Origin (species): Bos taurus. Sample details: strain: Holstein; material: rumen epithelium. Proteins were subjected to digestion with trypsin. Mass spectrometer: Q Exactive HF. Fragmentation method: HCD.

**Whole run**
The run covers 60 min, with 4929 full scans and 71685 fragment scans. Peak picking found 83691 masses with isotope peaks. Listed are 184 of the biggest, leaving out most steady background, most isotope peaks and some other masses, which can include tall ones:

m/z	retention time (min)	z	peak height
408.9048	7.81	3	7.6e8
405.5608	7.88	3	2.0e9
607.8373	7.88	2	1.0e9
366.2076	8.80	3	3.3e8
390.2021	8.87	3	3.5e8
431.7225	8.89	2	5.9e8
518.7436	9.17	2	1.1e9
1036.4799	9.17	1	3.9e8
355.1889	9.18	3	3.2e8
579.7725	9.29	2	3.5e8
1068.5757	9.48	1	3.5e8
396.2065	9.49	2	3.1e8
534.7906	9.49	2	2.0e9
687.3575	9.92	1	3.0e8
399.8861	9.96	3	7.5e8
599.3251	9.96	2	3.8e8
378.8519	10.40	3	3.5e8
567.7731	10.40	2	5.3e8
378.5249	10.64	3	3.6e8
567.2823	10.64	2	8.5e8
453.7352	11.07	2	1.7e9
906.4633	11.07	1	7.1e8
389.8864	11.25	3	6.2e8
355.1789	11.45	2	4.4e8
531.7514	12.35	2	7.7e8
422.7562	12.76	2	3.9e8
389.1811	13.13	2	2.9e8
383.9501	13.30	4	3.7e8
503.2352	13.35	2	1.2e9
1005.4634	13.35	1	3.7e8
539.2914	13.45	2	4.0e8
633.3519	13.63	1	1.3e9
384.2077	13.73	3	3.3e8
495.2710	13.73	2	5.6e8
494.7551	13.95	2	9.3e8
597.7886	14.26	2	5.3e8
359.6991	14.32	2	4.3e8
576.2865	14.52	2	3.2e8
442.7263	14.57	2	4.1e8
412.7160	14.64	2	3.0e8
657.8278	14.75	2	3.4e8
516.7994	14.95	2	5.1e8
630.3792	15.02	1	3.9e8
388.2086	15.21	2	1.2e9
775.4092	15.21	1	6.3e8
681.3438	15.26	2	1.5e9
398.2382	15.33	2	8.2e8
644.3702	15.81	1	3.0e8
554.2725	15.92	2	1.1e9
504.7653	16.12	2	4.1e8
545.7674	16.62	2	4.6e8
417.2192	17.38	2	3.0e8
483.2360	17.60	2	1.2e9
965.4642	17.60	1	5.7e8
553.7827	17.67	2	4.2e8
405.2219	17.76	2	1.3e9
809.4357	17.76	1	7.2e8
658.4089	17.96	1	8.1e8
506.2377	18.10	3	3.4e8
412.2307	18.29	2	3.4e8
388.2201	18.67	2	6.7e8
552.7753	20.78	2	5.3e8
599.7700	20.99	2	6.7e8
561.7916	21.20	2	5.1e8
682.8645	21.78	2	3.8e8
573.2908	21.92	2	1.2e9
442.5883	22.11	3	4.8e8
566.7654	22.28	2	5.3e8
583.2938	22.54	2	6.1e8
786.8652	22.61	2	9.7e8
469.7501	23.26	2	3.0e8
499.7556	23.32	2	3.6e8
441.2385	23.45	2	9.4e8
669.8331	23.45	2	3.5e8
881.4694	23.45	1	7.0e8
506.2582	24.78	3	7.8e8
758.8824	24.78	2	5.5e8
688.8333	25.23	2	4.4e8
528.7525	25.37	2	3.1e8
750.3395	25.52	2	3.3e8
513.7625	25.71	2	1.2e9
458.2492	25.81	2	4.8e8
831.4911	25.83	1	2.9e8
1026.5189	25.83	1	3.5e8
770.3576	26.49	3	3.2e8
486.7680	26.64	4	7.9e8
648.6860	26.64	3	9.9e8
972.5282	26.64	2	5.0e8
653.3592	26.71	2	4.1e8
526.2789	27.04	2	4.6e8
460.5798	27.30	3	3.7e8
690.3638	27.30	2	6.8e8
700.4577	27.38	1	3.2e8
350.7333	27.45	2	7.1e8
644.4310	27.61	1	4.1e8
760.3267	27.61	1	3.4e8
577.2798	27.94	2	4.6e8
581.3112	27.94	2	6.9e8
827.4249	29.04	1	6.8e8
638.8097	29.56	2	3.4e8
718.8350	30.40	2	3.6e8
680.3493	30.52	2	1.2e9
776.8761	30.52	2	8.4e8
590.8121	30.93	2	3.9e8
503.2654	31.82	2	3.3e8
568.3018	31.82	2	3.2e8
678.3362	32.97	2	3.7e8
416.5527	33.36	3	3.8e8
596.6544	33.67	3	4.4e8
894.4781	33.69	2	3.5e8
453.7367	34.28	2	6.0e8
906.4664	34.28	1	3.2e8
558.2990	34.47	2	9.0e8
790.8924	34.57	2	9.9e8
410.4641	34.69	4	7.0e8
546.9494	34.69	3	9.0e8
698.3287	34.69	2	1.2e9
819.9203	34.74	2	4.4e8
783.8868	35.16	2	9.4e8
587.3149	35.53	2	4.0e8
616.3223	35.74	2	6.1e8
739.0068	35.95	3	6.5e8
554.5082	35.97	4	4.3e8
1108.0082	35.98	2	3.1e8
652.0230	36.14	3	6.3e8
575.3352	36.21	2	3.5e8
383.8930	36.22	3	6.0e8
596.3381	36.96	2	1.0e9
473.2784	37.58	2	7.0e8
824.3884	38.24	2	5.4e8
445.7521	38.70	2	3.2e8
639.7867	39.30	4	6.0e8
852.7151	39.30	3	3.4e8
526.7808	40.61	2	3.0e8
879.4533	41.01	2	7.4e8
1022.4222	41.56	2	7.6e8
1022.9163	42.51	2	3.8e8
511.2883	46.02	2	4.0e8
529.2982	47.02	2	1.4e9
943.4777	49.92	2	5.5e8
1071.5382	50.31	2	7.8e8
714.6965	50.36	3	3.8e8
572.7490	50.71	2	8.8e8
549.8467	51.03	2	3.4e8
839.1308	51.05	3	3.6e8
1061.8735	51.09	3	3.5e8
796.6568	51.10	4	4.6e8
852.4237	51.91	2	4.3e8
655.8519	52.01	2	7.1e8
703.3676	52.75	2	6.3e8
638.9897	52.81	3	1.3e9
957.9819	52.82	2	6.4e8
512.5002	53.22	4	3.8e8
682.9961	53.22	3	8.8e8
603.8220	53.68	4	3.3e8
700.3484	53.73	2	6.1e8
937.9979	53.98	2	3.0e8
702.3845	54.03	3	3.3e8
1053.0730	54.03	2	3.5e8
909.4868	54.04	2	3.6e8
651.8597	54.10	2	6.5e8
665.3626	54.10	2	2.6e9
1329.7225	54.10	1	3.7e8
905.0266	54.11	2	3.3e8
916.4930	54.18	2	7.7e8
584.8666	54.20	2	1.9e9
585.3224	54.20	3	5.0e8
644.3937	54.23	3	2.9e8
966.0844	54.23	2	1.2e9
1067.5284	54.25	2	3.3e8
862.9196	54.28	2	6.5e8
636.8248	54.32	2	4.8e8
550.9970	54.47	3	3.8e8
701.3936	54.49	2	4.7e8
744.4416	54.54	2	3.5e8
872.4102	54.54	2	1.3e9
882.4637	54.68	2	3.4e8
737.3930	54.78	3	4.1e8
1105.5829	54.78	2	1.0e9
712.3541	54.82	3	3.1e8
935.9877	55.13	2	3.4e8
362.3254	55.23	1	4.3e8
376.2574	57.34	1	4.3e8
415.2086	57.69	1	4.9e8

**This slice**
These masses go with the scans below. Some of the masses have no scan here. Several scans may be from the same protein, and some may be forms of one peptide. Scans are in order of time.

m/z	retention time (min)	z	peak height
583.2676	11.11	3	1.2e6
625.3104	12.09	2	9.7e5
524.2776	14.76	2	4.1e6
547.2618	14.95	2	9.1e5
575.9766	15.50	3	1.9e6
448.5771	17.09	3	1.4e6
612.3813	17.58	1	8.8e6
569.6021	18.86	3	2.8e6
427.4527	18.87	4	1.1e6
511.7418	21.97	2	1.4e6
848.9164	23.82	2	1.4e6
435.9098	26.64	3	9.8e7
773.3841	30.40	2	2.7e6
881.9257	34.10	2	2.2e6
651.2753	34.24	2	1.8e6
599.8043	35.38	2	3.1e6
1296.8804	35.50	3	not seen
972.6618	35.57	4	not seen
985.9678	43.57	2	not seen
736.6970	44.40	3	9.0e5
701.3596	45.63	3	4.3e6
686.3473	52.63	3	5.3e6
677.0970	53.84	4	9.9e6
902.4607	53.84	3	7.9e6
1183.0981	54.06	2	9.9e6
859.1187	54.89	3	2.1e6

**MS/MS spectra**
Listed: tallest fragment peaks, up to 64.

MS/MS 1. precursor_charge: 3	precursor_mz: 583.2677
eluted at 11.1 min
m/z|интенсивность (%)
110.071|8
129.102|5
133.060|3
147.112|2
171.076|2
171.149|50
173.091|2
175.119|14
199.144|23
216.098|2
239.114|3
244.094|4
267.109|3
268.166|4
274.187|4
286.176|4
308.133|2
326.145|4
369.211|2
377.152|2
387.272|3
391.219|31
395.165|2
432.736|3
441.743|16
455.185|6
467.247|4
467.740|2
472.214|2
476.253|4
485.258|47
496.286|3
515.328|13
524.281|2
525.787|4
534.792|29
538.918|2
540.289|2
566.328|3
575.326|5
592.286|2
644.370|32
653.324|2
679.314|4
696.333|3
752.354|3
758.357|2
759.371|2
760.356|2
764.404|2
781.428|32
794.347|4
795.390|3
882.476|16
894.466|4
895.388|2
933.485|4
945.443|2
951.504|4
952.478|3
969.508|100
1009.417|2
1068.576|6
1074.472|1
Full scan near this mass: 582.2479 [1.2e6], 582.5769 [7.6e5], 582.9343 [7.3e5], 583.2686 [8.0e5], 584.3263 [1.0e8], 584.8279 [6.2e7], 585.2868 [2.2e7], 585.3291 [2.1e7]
Assignments: nothing assigned
Potential peptides: none found

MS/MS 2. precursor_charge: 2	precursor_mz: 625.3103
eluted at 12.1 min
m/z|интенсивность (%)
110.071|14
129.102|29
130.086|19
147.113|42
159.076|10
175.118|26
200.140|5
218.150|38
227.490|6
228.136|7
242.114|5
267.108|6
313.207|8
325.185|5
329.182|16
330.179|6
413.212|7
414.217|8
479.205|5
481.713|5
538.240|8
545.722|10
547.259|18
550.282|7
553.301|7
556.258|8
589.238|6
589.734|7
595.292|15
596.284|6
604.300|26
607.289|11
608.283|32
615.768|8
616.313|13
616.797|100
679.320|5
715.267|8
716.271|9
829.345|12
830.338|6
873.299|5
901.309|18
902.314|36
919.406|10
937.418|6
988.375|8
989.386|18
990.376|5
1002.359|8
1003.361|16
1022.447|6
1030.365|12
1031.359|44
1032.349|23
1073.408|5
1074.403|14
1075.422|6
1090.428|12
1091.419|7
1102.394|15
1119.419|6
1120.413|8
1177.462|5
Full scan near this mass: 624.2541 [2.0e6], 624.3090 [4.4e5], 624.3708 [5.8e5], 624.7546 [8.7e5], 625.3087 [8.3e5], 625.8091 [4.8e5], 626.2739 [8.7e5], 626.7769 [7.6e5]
Assignments:
175.118  y1
313.207  b2
481.713  b7²⁺
547.259  y8²⁺
550.282  y4
616.313  p-H2O²⁺
616.797  p-NH3²⁺
679.320  y5
919.406  y7-H2O
937.418  y7
Potential peptides: {"RREEEMMIR": "high"}
From: Splicing factor proline and glutamine rich (SFPQ, E1BQ37)

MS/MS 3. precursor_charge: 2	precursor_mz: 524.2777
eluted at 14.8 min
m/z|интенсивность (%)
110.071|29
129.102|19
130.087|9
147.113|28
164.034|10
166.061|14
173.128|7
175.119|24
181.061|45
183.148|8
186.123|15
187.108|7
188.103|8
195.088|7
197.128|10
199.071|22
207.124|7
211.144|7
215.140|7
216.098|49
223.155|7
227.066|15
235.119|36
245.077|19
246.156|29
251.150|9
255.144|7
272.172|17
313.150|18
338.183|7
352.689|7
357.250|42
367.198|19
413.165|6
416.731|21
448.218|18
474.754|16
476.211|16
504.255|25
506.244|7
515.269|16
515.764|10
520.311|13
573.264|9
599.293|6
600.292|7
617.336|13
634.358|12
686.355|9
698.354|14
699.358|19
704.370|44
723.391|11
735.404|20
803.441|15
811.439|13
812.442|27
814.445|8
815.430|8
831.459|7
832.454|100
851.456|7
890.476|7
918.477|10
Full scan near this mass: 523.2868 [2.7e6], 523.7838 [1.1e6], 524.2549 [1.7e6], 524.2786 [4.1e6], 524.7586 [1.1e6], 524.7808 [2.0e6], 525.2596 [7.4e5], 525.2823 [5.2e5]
Assignments:
129.102  y1-H2O
130.087  y1-NH3
147.113  y1
188.103  a2
199.071  b2-NH3
216.098  b2
313.150  b3
357.250  y3
416.731  y7²⁺
476.211  internal-PTNY
515.269  p-H2O²⁺
515.764  p-NH3²⁺
520.311  y4
573.264  internal-PTNYP
634.358  y5
686.355  internal-PTNYPI
735.404  y6
814.445  y7-H2O
815.430  y7-NH3
832.454  y7
Potential peptides: {"SQPTNYPIK": "high"}
From: Fibroblast growth factor-binding protein 1 (FGFBP1, Q9MZ06)

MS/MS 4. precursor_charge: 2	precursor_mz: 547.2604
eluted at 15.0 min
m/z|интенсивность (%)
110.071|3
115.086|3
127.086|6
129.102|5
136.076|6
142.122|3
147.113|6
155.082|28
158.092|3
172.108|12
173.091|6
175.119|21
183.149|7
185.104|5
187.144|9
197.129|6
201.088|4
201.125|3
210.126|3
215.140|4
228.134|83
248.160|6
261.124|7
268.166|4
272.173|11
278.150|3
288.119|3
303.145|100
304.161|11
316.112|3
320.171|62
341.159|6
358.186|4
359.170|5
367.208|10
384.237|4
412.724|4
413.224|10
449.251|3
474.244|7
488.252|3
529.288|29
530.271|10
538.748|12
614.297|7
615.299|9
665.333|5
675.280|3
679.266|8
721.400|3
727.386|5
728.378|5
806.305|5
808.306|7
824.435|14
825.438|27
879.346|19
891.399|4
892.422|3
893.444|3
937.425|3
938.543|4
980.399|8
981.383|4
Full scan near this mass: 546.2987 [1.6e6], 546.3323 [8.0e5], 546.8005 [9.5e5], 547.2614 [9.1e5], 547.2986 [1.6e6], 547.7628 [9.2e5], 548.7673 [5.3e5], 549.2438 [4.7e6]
Assignments:
158.092  y1-NH3
175.119  y1
538.748  p-NH3²⁺
675.280  b5
806.305  b6
937.425  y7
Potential peptides: {"REEEMMIR": "fairly high"}
From: Splicing factor proline and glutamine rich (SFPQ, E1BQ37)

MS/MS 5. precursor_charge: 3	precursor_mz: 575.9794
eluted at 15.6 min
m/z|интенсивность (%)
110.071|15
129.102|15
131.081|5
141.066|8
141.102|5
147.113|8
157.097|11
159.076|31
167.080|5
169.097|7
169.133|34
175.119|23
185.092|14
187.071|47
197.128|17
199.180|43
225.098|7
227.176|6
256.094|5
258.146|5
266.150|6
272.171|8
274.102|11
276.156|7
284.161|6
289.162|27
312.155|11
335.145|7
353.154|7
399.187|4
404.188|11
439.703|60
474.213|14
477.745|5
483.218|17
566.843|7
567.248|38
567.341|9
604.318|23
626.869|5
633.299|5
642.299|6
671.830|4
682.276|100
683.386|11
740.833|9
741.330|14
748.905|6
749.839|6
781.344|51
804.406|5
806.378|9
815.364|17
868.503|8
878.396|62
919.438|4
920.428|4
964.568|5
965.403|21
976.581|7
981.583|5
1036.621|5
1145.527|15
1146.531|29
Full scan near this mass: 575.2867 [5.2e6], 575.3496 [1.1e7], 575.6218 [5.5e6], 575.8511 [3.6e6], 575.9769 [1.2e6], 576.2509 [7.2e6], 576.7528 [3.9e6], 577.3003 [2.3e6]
Assignments:
131.081  a2
141.066  b2-H2O
159.076  b2
175.119  y1
272.171  y2
626.869  y12²⁺
683.386  y6
748.905  y14²⁺
868.503  y8
981.583  y9
Potential peptides: {"ASADESLALGKPGKEPR": "fairly high"}
From: Fibroblast growth factor-binding protein 1 (FGFBP1, Q9MZ06)
Likely co-fragmented peptide: GESPVDYDGGR [z=2] - b2 187.071, b3 274.102, y3 289.162, y4 404.188, y5 567.248, y6 682.276, y7 781.344, y8 878.396

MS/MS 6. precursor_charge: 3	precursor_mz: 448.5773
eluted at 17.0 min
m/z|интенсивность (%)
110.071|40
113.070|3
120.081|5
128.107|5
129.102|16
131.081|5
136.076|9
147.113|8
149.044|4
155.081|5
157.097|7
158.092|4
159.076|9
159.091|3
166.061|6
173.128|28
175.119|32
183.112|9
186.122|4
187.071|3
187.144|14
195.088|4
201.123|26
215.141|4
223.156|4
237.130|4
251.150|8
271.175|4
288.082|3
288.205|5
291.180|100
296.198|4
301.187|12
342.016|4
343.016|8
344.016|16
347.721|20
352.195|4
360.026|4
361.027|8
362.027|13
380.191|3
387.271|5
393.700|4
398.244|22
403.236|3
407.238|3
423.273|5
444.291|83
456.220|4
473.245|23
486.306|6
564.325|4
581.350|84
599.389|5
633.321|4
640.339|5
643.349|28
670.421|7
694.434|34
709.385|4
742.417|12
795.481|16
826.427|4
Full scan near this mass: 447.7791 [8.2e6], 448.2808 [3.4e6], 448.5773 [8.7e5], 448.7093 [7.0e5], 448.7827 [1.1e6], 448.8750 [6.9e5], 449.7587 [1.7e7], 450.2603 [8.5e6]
Against scan 5, this peptide measures about 382.21 Da lighter. Recurring here: scan 5's b2. Shifted by that mass: scan 5's y6 to 301.187 (y3 here), y8 to 486.306 (y5 here), y9 to 599.389 (y6 here).
Assignments:
129.102  y1-H2O
131.081  a2
147.113  y1
159.076  b2
186.122  y2-H2O
215.141  y4²⁺
301.187  y3
486.306  y5
599.389  y6
670.421  y7
Potential peptides: {"ASADESLALGKPGK": "fairly high"}
From: Fibroblast growth factor-binding protein 1 (FGFBP1, Q9MZ06)
Likely co-fragmented peptide: VTIHGVIR [z=2] - y1 175.119, b2 201.123, y2 288.205, y3 387.271, y4 444.291, y5 581.350, y6 694.434, y7 795.481

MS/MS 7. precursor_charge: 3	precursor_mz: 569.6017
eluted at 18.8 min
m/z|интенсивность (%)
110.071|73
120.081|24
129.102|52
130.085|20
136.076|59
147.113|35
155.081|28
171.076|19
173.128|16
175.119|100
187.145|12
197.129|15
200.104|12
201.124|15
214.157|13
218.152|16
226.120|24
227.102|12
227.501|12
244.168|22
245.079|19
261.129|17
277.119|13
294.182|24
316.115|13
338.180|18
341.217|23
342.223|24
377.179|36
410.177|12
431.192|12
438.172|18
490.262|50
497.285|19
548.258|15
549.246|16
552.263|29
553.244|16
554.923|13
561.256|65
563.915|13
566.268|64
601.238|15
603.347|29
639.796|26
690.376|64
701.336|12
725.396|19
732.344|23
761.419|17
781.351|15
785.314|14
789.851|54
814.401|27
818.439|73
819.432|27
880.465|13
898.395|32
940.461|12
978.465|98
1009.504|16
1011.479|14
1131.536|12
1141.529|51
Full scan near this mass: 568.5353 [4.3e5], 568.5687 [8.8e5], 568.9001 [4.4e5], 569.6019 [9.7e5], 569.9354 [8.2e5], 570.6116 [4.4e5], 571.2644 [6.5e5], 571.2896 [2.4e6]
Assignments:
110.071  Imm-H
136.076  Imm-Y
173.128  internal-SL-CO
175.119  y1
201.124  internal-SL
226.120  b2-H2O
227.102  b2-NH3
377.179  y3
438.172  internal-N[Deamidated]GQH
490.262  y4
548.258  b5-H2O
549.246  b5-NH3
566.268  b5
603.347  y5
639.796  y11²⁺
690.376  y6
732.344  y13²⁺
761.419  y7
789.851  y14²⁺
818.439  y8
978.465  y9
1141.529  y10
Potential peptides: {"KN[Deamidated]GQHYC[Carbamidomethyl]GASLISDR": "high"}
From: Transmembrane protease serine (TMPRSS11BNL, A0A3Q1MRJ0)

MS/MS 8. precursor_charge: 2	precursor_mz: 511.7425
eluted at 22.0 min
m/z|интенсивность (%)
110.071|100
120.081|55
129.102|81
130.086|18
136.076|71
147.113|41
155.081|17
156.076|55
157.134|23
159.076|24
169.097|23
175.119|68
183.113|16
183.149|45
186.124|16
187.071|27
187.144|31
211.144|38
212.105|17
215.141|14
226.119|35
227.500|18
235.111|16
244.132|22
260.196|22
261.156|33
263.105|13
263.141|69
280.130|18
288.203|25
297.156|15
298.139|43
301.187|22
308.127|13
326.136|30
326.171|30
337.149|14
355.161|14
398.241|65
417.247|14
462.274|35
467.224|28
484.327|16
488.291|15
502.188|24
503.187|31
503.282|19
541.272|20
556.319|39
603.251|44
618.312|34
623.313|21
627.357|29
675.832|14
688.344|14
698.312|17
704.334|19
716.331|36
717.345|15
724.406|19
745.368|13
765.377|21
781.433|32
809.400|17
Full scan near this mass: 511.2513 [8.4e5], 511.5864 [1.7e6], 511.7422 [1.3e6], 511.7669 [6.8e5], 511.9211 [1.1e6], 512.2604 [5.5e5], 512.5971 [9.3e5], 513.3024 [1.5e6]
Assignments:
120.081  Imm-F
129.102  y1-H2O
130.086  y1-NH3
147.113  y1
244.132  y2-NH3
261.156  y2
502.188  b4-H2O
503.282  y4
618.312  y5
765.377  y6
Potential peptides: {"QEFDLENK": "high"}
From: PGM5 protein (PGM5, A6QNJ7)

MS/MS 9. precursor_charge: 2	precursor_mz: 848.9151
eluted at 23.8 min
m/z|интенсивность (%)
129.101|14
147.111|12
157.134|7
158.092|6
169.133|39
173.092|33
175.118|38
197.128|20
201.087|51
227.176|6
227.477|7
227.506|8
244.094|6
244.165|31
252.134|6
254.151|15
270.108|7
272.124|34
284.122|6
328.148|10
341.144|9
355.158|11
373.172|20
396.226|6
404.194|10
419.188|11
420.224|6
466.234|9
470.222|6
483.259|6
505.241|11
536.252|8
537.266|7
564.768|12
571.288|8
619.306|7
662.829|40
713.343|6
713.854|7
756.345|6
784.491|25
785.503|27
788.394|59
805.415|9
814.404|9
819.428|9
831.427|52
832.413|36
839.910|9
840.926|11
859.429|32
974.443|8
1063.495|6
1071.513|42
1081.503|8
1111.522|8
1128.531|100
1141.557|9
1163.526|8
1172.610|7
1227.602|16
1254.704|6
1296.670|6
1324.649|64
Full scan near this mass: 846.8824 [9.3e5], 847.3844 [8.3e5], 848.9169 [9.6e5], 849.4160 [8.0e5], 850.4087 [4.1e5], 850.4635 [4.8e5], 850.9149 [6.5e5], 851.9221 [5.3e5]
Assignments:
129.101  y1-H2O
147.111  y1
169.133  internal-PV-CO
173.092  a2
197.128  internal-PV
201.087  b2
244.165  y2
270.108  internal-GPD
272.124  b3
284.122  internal-PDA
341.144  internal-GPDA
355.158  b4-H2O
373.172  b4
404.194  y3
470.222  b5
505.241  y4
536.252  y10²⁺
537.266  internal-PVGPDA
564.768  y11²⁺
662.829  y13²⁺
713.343  y14²⁺
788.394  y7
839.910  p-H2O²⁺
859.429  y8
974.443  y9
1071.513  y10
1111.522  y11-NH3
1128.531  y11
1227.602  y12
1324.649  y13
Potential peptides: {"AEATPVGPDAPSVTC[Carbamidomethyl]PK": "high"}
From: Procollagen C-endopeptidase enhancer (PCOLCE, Q2HJB6)

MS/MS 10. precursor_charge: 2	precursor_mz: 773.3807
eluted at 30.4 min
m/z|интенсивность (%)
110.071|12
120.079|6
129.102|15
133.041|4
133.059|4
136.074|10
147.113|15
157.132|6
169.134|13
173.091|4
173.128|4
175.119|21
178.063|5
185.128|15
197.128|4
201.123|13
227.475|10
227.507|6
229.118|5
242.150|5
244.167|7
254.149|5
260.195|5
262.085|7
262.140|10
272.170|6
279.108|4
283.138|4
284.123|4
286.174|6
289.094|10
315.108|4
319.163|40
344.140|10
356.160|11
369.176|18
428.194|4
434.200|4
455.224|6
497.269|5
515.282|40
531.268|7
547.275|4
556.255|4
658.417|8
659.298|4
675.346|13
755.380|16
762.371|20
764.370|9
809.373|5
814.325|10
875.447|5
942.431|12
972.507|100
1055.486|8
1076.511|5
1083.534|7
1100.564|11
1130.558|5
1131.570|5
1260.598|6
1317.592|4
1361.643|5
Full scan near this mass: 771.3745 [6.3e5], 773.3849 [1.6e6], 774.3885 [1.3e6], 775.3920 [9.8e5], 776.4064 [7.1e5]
Assignments:
133.041  Imm-C(cam)
157.132  a2
175.119  y1
185.128  b2
242.150  internal-GAL
286.174  b3
428.194  b4-H2O
434.200  y4
547.275  y5
556.255  b5-H2O
675.346  y7
762.371  y8
764.370  p-H2O²⁺
875.447  y9
972.507  y10
1083.534  y11-NH3
1100.564  y11
1260.598  y12
1361.643  y13
Potential peptides: {"IATC[Carbamidomethyl]QPLSGALDSGR": "fairly high"}
From: Prominin 2 (PROM2, E1BM92)

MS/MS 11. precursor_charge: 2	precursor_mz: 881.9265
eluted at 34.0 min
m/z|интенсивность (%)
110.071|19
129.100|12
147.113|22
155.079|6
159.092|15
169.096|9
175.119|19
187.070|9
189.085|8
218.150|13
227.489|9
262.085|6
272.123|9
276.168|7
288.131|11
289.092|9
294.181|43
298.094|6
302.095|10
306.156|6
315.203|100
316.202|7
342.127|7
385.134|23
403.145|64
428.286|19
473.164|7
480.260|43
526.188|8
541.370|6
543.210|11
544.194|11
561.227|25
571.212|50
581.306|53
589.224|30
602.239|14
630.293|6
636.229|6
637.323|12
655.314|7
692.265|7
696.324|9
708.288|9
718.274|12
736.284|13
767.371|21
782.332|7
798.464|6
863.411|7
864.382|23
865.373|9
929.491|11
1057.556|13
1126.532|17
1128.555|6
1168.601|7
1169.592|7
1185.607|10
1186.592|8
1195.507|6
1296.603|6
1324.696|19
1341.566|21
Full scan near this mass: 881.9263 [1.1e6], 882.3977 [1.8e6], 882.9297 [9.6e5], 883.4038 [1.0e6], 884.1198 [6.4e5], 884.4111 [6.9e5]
Assignments:
129.100  y1-H2O
147.113  y1
189.085  b2
218.150  y2
272.123  b3-H2O
315.203  y3
428.286  y4
541.370  y5
798.464  y7
1057.556  y9
1168.601  y10-NH3
Potential peptides: {"STTC[Carbamidomethyl]QQQMQELLPAK": "high"}
From: Complement factor B (CFB, P81187)

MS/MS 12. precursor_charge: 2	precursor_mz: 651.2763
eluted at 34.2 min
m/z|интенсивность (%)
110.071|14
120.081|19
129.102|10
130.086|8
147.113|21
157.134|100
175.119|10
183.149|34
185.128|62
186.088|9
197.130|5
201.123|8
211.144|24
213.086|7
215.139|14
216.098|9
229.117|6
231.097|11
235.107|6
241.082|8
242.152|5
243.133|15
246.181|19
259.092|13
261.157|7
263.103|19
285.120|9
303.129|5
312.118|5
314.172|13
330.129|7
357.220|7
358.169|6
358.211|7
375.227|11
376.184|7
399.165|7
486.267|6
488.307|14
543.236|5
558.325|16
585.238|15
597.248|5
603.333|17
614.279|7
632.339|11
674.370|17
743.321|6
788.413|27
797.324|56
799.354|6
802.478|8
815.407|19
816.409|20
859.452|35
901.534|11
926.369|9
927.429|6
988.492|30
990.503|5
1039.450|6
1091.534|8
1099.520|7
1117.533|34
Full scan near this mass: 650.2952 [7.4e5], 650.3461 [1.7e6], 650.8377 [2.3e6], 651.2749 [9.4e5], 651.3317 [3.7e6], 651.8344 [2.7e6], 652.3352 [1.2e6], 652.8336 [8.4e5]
Assignments:
120.081  Imm-F
175.119  y1
235.107  a2
263.103  b2
358.169  b3-H2O
376.184  b3
399.165  y6²⁺
585.238  y4
797.324  y6
926.369  y7
1039.450  y8
Potential peptides: {"FDLEPDSYC[Carbamidomethyl]R": "high"}
From: Procollagen C-endopeptidase enhancer (PCOLCE, Q2HJB6)

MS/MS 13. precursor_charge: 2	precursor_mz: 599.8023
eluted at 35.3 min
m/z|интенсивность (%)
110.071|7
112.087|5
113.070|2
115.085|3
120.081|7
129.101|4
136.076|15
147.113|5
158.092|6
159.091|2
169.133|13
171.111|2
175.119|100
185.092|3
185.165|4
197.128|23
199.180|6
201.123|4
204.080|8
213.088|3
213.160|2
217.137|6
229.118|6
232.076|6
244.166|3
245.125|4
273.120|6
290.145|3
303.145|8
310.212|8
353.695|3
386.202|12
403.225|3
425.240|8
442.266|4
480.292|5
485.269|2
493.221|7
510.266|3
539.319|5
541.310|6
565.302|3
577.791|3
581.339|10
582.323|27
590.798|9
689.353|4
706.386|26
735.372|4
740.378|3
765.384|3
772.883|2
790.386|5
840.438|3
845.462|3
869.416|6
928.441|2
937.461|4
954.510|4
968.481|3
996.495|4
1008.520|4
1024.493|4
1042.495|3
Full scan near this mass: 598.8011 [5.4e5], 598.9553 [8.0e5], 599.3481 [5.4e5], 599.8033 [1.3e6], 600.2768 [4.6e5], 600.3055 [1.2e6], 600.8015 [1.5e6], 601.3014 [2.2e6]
Assignments:
112.087  Imm-R-NH3
120.081  Imm-F
136.076  Imm-Y
158.092  y1-NH3
169.133  internal-PV-CO
175.119  y1
197.128  internal-PV
201.123  internal-VT
245.125  y2-NH3
353.695  y6²⁺
493.221  b3
510.266  y4
590.798  p-H2O²⁺
689.353  b5
706.386  y6
790.386  b6
845.462  y7-NH3
937.461  b7
996.495  a8
1008.520  y8-NH3
1024.493  b8
Potential peptides: {"[Acetyl]-MYRPVTFSR": "fairly high"}
From: Transmembrane protease serine (TMPRSS11BNL, A0A3Q1MRJ0)

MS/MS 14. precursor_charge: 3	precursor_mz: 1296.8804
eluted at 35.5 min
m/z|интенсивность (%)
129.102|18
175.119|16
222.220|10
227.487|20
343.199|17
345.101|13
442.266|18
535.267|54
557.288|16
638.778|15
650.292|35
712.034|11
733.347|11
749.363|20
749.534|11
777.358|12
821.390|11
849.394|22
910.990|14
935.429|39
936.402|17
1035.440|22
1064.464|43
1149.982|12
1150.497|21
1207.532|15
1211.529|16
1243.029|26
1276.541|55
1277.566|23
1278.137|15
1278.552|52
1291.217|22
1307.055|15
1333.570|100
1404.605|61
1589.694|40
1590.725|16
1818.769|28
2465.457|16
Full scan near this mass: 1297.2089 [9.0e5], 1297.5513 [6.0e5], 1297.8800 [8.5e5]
Assignments:
175.119  y1
343.199  b3
442.266  b4
535.267  y4
557.288  b5
638.778  y11²⁺
650.292  y5
749.363  y6
849.394  b7
935.429  y8
1035.440  b17²⁺
1064.464  y9
1149.982  b20²⁺
1276.541  y11
1333.570  y12
1404.605  y13
1589.694  y15
1818.769  y18
Potential peptides: {"KVDVDEYDENKFVDEEDGGDGQAGPDEGEVDSC[Carbamidomethyl]LR isolated at M+1": "fairly high"}
From: a variant or close relative of Actin-related protein 2/3 complex subunit 5 (ARPC5, Q3SYX9)

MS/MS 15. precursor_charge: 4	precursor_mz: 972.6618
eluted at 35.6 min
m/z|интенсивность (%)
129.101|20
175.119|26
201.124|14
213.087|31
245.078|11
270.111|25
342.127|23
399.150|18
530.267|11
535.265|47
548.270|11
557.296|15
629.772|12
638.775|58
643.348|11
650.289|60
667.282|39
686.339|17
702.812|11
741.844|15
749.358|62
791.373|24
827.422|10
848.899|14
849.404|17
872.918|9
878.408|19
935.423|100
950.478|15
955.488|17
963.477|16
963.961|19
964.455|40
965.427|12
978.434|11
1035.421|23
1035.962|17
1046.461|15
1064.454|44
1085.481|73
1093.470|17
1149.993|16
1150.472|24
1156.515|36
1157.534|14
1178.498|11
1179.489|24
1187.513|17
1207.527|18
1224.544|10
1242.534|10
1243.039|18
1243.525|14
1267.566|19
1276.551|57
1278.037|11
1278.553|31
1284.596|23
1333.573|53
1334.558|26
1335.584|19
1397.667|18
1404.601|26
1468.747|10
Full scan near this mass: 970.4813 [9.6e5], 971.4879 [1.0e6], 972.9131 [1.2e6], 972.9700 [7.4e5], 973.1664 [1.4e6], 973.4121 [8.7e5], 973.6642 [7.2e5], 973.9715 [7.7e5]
Assignments:
175.119  y1
213.087  internal-PD
245.078  internal-DE
270.111  internal-GPD
399.150  internal-GPDE
535.265  y4
557.296  b5
629.772  y11-H2O²⁺
638.775  y11²⁺
650.289  y5
667.282  y12²⁺
686.339  b6
702.812  y13²⁺
741.844  b12²⁺
749.358  y6
791.373  b13²⁺
848.899  b14²⁺
849.404  b7
878.408  y7
935.423  y8
1046.461  y9-H2O
1064.454  y9
1093.470  b9
1149.993  b20²⁺
1178.498  b21²⁺
1179.489  y10
1207.527  b10
1242.534  b22²⁺
1243.039  b22²⁺+i
1276.551  y11
1278.037  b23²⁺
1333.573  y12
1335.584  b11
1404.601  y13
Potential peptides: {"KVDVDEYDENKFVDEEDGGDGQAGPDEGEVDSC[Carbamidomethyl]LR": "high"}
From: a variant or close relative of Actin-related protein 2/3 complex subunit 5 (ARPC5, Q3SYX9)

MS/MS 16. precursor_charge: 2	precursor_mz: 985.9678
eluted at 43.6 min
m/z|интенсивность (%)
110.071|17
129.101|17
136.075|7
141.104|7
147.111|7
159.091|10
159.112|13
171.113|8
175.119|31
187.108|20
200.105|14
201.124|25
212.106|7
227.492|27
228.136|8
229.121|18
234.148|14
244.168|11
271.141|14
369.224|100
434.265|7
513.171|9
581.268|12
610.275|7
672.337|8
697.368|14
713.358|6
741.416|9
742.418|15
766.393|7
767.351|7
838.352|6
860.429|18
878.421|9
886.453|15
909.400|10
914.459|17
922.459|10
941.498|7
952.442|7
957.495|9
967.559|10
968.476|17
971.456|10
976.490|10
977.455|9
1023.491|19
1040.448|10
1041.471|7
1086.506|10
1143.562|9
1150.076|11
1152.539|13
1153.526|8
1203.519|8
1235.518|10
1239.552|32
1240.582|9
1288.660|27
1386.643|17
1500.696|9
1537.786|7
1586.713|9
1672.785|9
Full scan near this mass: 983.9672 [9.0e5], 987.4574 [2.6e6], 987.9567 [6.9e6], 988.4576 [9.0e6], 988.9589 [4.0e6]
Assignments:
136.075  Imm-Y
159.112  a2
175.119  y1
187.108  b2
369.224  y3
581.268  y5-NH3
697.368  y6
860.429  y7
977.455  p-NH3²⁺
1023.491  y8
1152.539  y9
1239.552  y10
1386.643  y11
1500.696  y12
Potential peptides: {"SVLGNNFSEYYVNDPPR": "high"}
From: GTP cyclohydrolase 1 feedback regulatory protein (GCHFR, Q32L41)

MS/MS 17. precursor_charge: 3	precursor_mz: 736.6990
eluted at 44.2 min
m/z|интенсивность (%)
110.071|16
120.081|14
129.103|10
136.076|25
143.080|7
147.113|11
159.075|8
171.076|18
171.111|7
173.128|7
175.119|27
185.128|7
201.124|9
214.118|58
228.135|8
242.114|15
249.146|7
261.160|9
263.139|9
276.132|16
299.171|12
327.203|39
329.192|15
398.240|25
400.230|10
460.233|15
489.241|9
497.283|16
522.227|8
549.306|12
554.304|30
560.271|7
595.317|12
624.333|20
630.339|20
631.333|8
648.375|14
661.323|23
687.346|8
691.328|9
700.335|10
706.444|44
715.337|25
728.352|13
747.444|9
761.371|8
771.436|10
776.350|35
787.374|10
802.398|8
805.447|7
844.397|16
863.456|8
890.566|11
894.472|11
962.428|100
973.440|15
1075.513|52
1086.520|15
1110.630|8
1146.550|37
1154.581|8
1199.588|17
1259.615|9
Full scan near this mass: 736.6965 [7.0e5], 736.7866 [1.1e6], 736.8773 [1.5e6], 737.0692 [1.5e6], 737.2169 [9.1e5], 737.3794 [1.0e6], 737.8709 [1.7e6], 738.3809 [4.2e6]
Assignments:
110.071  Imm-H
120.081  Imm-F
129.103  y1-H2O
147.113  y1
159.075  b2
242.114  b3-H2O
549.306  y5
648.375  y6
747.444  y7
Potential peptides: {"TGTLQSHFC[Carbamidomethyl]NSDLVVTGMIK": "fairly high"}
From: Procollagen C-endopeptidase enhancer (PCOLCE, Q2HJB6)

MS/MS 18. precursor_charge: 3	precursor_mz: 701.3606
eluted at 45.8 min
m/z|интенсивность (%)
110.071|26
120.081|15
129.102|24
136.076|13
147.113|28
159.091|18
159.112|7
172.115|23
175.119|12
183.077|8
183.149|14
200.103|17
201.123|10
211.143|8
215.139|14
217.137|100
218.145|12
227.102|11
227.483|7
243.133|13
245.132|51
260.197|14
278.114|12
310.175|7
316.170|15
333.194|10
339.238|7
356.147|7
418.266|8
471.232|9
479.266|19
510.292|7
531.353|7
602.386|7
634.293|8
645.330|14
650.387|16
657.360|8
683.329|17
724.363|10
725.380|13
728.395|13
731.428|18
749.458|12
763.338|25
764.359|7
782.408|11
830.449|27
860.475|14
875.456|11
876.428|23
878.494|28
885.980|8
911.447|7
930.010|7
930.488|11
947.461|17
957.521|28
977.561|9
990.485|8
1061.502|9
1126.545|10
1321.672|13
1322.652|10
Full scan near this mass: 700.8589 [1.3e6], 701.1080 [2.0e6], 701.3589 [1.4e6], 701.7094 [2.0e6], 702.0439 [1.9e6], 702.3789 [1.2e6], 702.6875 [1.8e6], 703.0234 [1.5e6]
Assignments:
129.102  y1-H2O
136.076  Imm-Y
147.113  y1
217.137  a2
245.132  b2
260.197  y2
316.170  b3
650.387  y5
725.380  y12²⁺
749.458  y6
860.475  y7-H2O
878.494  y7
977.561  y8
1321.672  y11
Potential peptides: {"MLAQ[Ammonia-loss]P[Oxidation]LKDNDVEVYNIIK": "medium"}
From: Serine hydroxymethyltransferase, cytosolic (SHMT1, Q5E9P9), if the peptide is right

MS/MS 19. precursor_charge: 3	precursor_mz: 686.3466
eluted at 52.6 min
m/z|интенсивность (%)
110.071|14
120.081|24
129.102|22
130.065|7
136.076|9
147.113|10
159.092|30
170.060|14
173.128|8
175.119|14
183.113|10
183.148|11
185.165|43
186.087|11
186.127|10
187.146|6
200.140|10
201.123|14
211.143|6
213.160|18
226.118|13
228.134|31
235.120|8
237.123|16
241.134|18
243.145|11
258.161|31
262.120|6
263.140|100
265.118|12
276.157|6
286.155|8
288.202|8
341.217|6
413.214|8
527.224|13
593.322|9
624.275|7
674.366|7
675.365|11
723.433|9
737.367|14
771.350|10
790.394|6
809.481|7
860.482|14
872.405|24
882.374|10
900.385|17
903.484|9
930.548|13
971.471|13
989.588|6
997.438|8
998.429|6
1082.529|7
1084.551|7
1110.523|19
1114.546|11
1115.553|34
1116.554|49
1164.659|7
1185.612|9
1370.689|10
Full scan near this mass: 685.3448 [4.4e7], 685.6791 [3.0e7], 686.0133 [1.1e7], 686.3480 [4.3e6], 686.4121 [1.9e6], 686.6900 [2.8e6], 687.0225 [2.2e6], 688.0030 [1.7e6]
Assignments:
110.071  Imm-H
130.065  y2-NH3²⁺
159.092  Imm-W
185.165  a2
213.160  b2
276.157  y2
413.214  y3
872.405  b9
971.471  y7
1084.551  y8
1185.612  b12
Potential peptides: {"VLSM[Oxidation]TGVGQ[Ammonia-loss]TLVWC[Carbamidomethyl]LHKE": "very low"}
From: GTP cyclohydrolase 1 feedback regulatory protein (GCHFR, Q32L41), if the peptide is right

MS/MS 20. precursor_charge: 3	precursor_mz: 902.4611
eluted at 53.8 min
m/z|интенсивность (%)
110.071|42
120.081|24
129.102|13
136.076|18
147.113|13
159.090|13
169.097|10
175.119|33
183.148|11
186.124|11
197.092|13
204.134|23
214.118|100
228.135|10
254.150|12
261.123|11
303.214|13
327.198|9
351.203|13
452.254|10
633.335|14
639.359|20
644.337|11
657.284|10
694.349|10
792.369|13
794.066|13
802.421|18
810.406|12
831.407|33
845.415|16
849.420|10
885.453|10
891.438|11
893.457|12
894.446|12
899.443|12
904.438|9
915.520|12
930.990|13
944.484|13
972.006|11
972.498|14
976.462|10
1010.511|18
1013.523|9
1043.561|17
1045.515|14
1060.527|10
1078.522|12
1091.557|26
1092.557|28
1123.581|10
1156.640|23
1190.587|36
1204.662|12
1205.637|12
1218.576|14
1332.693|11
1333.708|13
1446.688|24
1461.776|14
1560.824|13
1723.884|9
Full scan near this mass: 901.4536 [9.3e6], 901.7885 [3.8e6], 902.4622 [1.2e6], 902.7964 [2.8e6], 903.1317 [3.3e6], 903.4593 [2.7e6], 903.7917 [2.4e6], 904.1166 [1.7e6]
Assignments:
110.071  Imm-H
120.081  Imm-F
136.076  Imm-Y
175.119  y1
186.124  a2
197.092  b2-NH3
214.118  b2
327.198  b3
694.349  y5
831.407  y6
944.484  y7
1091.557  y8
1092.557  y8+i
1204.662  y9
1332.693  y10
Potential peptides: {"VNLPYMQHYVQQIFIHENYIR": "fairly high"}
From: Transmembrane protease serine (TMPRSS11BNL, A0A3Q1MRJ0)

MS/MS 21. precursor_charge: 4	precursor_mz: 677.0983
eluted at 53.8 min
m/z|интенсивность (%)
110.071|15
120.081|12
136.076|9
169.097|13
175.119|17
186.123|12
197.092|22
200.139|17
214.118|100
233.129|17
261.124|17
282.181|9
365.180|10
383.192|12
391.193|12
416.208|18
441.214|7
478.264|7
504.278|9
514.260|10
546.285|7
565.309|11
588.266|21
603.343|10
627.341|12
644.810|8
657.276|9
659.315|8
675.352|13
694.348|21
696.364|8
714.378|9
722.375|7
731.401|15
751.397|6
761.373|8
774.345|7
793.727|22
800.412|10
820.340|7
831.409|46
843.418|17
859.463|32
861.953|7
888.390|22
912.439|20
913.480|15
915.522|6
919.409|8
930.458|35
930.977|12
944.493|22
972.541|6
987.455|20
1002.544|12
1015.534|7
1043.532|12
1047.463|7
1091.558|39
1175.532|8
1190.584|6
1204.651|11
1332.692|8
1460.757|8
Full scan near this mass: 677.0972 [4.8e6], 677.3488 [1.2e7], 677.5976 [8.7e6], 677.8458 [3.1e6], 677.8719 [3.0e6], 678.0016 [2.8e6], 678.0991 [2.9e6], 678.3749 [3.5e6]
The same neutral mass as scan 20, in a different charge state and at about the same time. Recurring here: scan 20's b2, y1, y5, y6, y7, y8, y9 and y10.
Assignments:
110.071  Imm-H
120.081  Imm-F
136.076  Imm-Y
175.119  y1
186.123  a2
197.092  b2-NH3
214.118  b2
233.129  internal-PY-CO
261.124  internal-PY
416.208  y6²⁺
546.285  y8²⁺
565.309  y4
657.276  internal-PYMQH
694.348  y5
722.375  y11-NH3²⁺
761.373  y17³⁺
793.727  y18³⁺
820.340  internal-PYMQHY
831.409  y6
861.953  y13²⁺
944.493  y7
1091.558  y8
1204.651  y9
1332.692  y10
1460.757  y11
Potential peptides: {"VNLPYMQHYVQQIFIHENYIR": "high"}
From: Transmembrane protease serine (TMPRSS11BNL, A0A3Q1MRJ0)

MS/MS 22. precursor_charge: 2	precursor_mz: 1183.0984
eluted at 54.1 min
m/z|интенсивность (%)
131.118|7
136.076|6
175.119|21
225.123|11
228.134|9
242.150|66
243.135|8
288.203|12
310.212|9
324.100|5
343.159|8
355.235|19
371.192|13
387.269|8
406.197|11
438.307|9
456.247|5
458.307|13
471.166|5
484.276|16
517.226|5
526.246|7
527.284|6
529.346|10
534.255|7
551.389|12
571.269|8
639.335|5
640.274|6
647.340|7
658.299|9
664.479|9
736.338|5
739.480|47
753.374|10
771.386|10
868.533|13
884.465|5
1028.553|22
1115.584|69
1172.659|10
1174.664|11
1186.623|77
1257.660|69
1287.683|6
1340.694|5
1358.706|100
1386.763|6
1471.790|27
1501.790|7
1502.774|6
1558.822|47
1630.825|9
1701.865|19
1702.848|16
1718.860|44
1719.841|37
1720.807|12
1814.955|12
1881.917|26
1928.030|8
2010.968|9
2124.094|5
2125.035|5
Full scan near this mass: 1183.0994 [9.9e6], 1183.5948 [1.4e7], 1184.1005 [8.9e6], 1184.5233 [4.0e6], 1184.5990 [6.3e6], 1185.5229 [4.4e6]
Assignments:
136.076  Imm-Y
175.119  y1
225.123  b2-NH3
242.150  b2
243.135  internal-LE
288.203  y2
324.100  internal-YC[Carbamidomethyl]
355.235  b3
371.192  internal-QLE
387.269  y3
406.197  internal-LEY
458.307  y4
484.276  b4
529.346  y5
534.255  internal-QLEY
647.340  b5
739.480  y7
1028.553  y9
1115.584  y10
1186.623  y11
1257.660  y12
1340.694  y13-H2O
1358.706  y13
1471.790  y14
1558.822  y15
1718.860  y16
1881.917  y17
2010.968  y18
Potential peptides: {"LQLEYC[Carbamidomethyl]SLTAASC[Carbamidomethyl]EPLAAVLR": "high"}
From: Ribonuclease inhibitor (RNH1, A0AAA9SSX1)

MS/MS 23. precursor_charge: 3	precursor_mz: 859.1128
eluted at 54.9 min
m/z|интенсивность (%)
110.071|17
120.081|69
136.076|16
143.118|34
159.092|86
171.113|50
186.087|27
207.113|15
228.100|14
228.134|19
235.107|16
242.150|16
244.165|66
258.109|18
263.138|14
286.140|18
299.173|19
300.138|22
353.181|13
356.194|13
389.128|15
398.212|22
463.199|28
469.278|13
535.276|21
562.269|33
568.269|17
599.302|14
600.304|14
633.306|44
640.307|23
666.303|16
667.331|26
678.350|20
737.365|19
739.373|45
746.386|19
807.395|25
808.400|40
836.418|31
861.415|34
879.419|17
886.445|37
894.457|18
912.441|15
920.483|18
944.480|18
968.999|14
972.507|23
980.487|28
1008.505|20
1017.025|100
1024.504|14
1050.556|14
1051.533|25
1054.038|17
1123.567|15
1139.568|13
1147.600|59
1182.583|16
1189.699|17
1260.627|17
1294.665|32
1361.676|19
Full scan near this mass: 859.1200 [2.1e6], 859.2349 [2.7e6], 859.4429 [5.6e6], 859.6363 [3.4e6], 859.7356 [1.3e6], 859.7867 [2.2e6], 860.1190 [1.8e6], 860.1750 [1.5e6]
Assignments:
110.071  Imm-H
120.081  Imm-F
136.076  Imm-Y
143.118  a2
171.113  b2
242.150  b3
244.165  y2
299.173  internal-ANL
356.194  b4
469.278  b5
972.507  y17²⁺
1024.504  y8
1054.038  y18²⁺
1123.567  y9
1260.627  y10
1361.676  y11
Potential peptides: {"AVANLYGPLMALTHVVQQDYFPK": "fairly high"}
From: Ran GTPase-activating protein 1 (RANGAP1, A0A3Q1NF03)

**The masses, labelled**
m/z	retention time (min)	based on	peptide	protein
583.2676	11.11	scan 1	unknown	-
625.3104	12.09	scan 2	RREEEMMIR	SFPQ
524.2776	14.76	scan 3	SQPTNYPIK	FGFBP1
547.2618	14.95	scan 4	REEEMMIR	SFPQ
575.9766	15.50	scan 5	ASADESLALGKPGKEPR	FGFBP1
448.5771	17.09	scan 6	ASADESLALGKPGK	FGFBP1
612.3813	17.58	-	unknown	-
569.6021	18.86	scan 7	KN[Deamidated]GQHYC[Carbamidomethyl]GASLISDR	TMPRSS11BNL
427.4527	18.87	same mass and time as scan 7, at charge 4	KN[Deamidated]GQHYC[Carbamidomethyl]GASLISDR	TMPRSS11BNL
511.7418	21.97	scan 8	QEFDLENK	PGM5
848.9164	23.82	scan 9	AEATPVGPDAPSVTC[Carbamidomethyl]PK	PCOLCE
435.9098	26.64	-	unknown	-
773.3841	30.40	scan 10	IATC[Carbamidomethyl]QPLSGALDSGR	PROM2
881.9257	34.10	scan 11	STTC[Carbamidomethyl]QQQMQELLPAK	CFB
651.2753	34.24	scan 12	FDLEPDSYC[Carbamidomethyl]R	PCOLCE
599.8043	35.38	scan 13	[Acetyl]-MYRPVTFSR	TMPRSS11BNL
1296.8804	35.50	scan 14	KVDVDEYDENKFVDEEDGGDGQAGPDEGEVDSC[Carbamidomethyl]LR isolated at M+1	a variant or close relative of ARPC5
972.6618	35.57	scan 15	KVDVDEYDENKFVDEEDGGDGQAGPDEGEVDSC[Carbamidomethyl]LR	a variant or close relative of ARPC5
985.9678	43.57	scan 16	SVLGNNFSEYYVNDPPR	GCHFR
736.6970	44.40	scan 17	TGTLQSHFC[Carbamidomethyl]NSDLVVTGMIK	PCOLCE
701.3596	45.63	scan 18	MLAQ[Ammonia-loss]P[Oxidation]LKDNDVEVYNIIK (uncertain)	SHMT1, if the peptide is right
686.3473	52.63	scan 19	VLSM[Oxidation]TGVGQ[Ammonia-loss]TLVWC[Carbamidomethyl]LHKE (only a guess)	GCHFR, if the peptide is right
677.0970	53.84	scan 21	VNLPYMQHYVQQIFIHENYIR	TMPRSS11BNL
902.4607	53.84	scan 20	VNLPYMQHYVQQIFIHENYIR	TMPRSS11BNL
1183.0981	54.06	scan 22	LQLEYC[Carbamidomethyl]SLTAASC[Carbamidomethyl]EPLAAVLR	RNH1
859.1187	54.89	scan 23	AVANLYGPLMALTHVVQQDYFPK	RANGAP1

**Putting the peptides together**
- Scans 2 and 4: 2 peptides of Splicing factor proline and glutamine rich (SFPQ, E1BQ37). These scans cover residues 594-602 of its 728 residues.
- Scans 3, 5 and 6: 3 peptides of Fibroblast growth factor-binding protein 1 (FGFBP1, Q9MZ06). These scans cover residues 35-60 of its 234 residues.
- Scans 7, 13, 20 and 21: 3 peptides of Transmembrane protease serine (TMPRSS11BNL, A0A3Q1MRJ0). These scans cover residues 1-9, 204-218 and 244-264 of its 416 residues.
- Scans 9, 12 and 17: 3 peptides of Procollagen C-endopeptidase enhancer (PCOLCE, Q2HJB6). These scans cover residues 206-215, 314-330 and 335-354 of its 451 residues.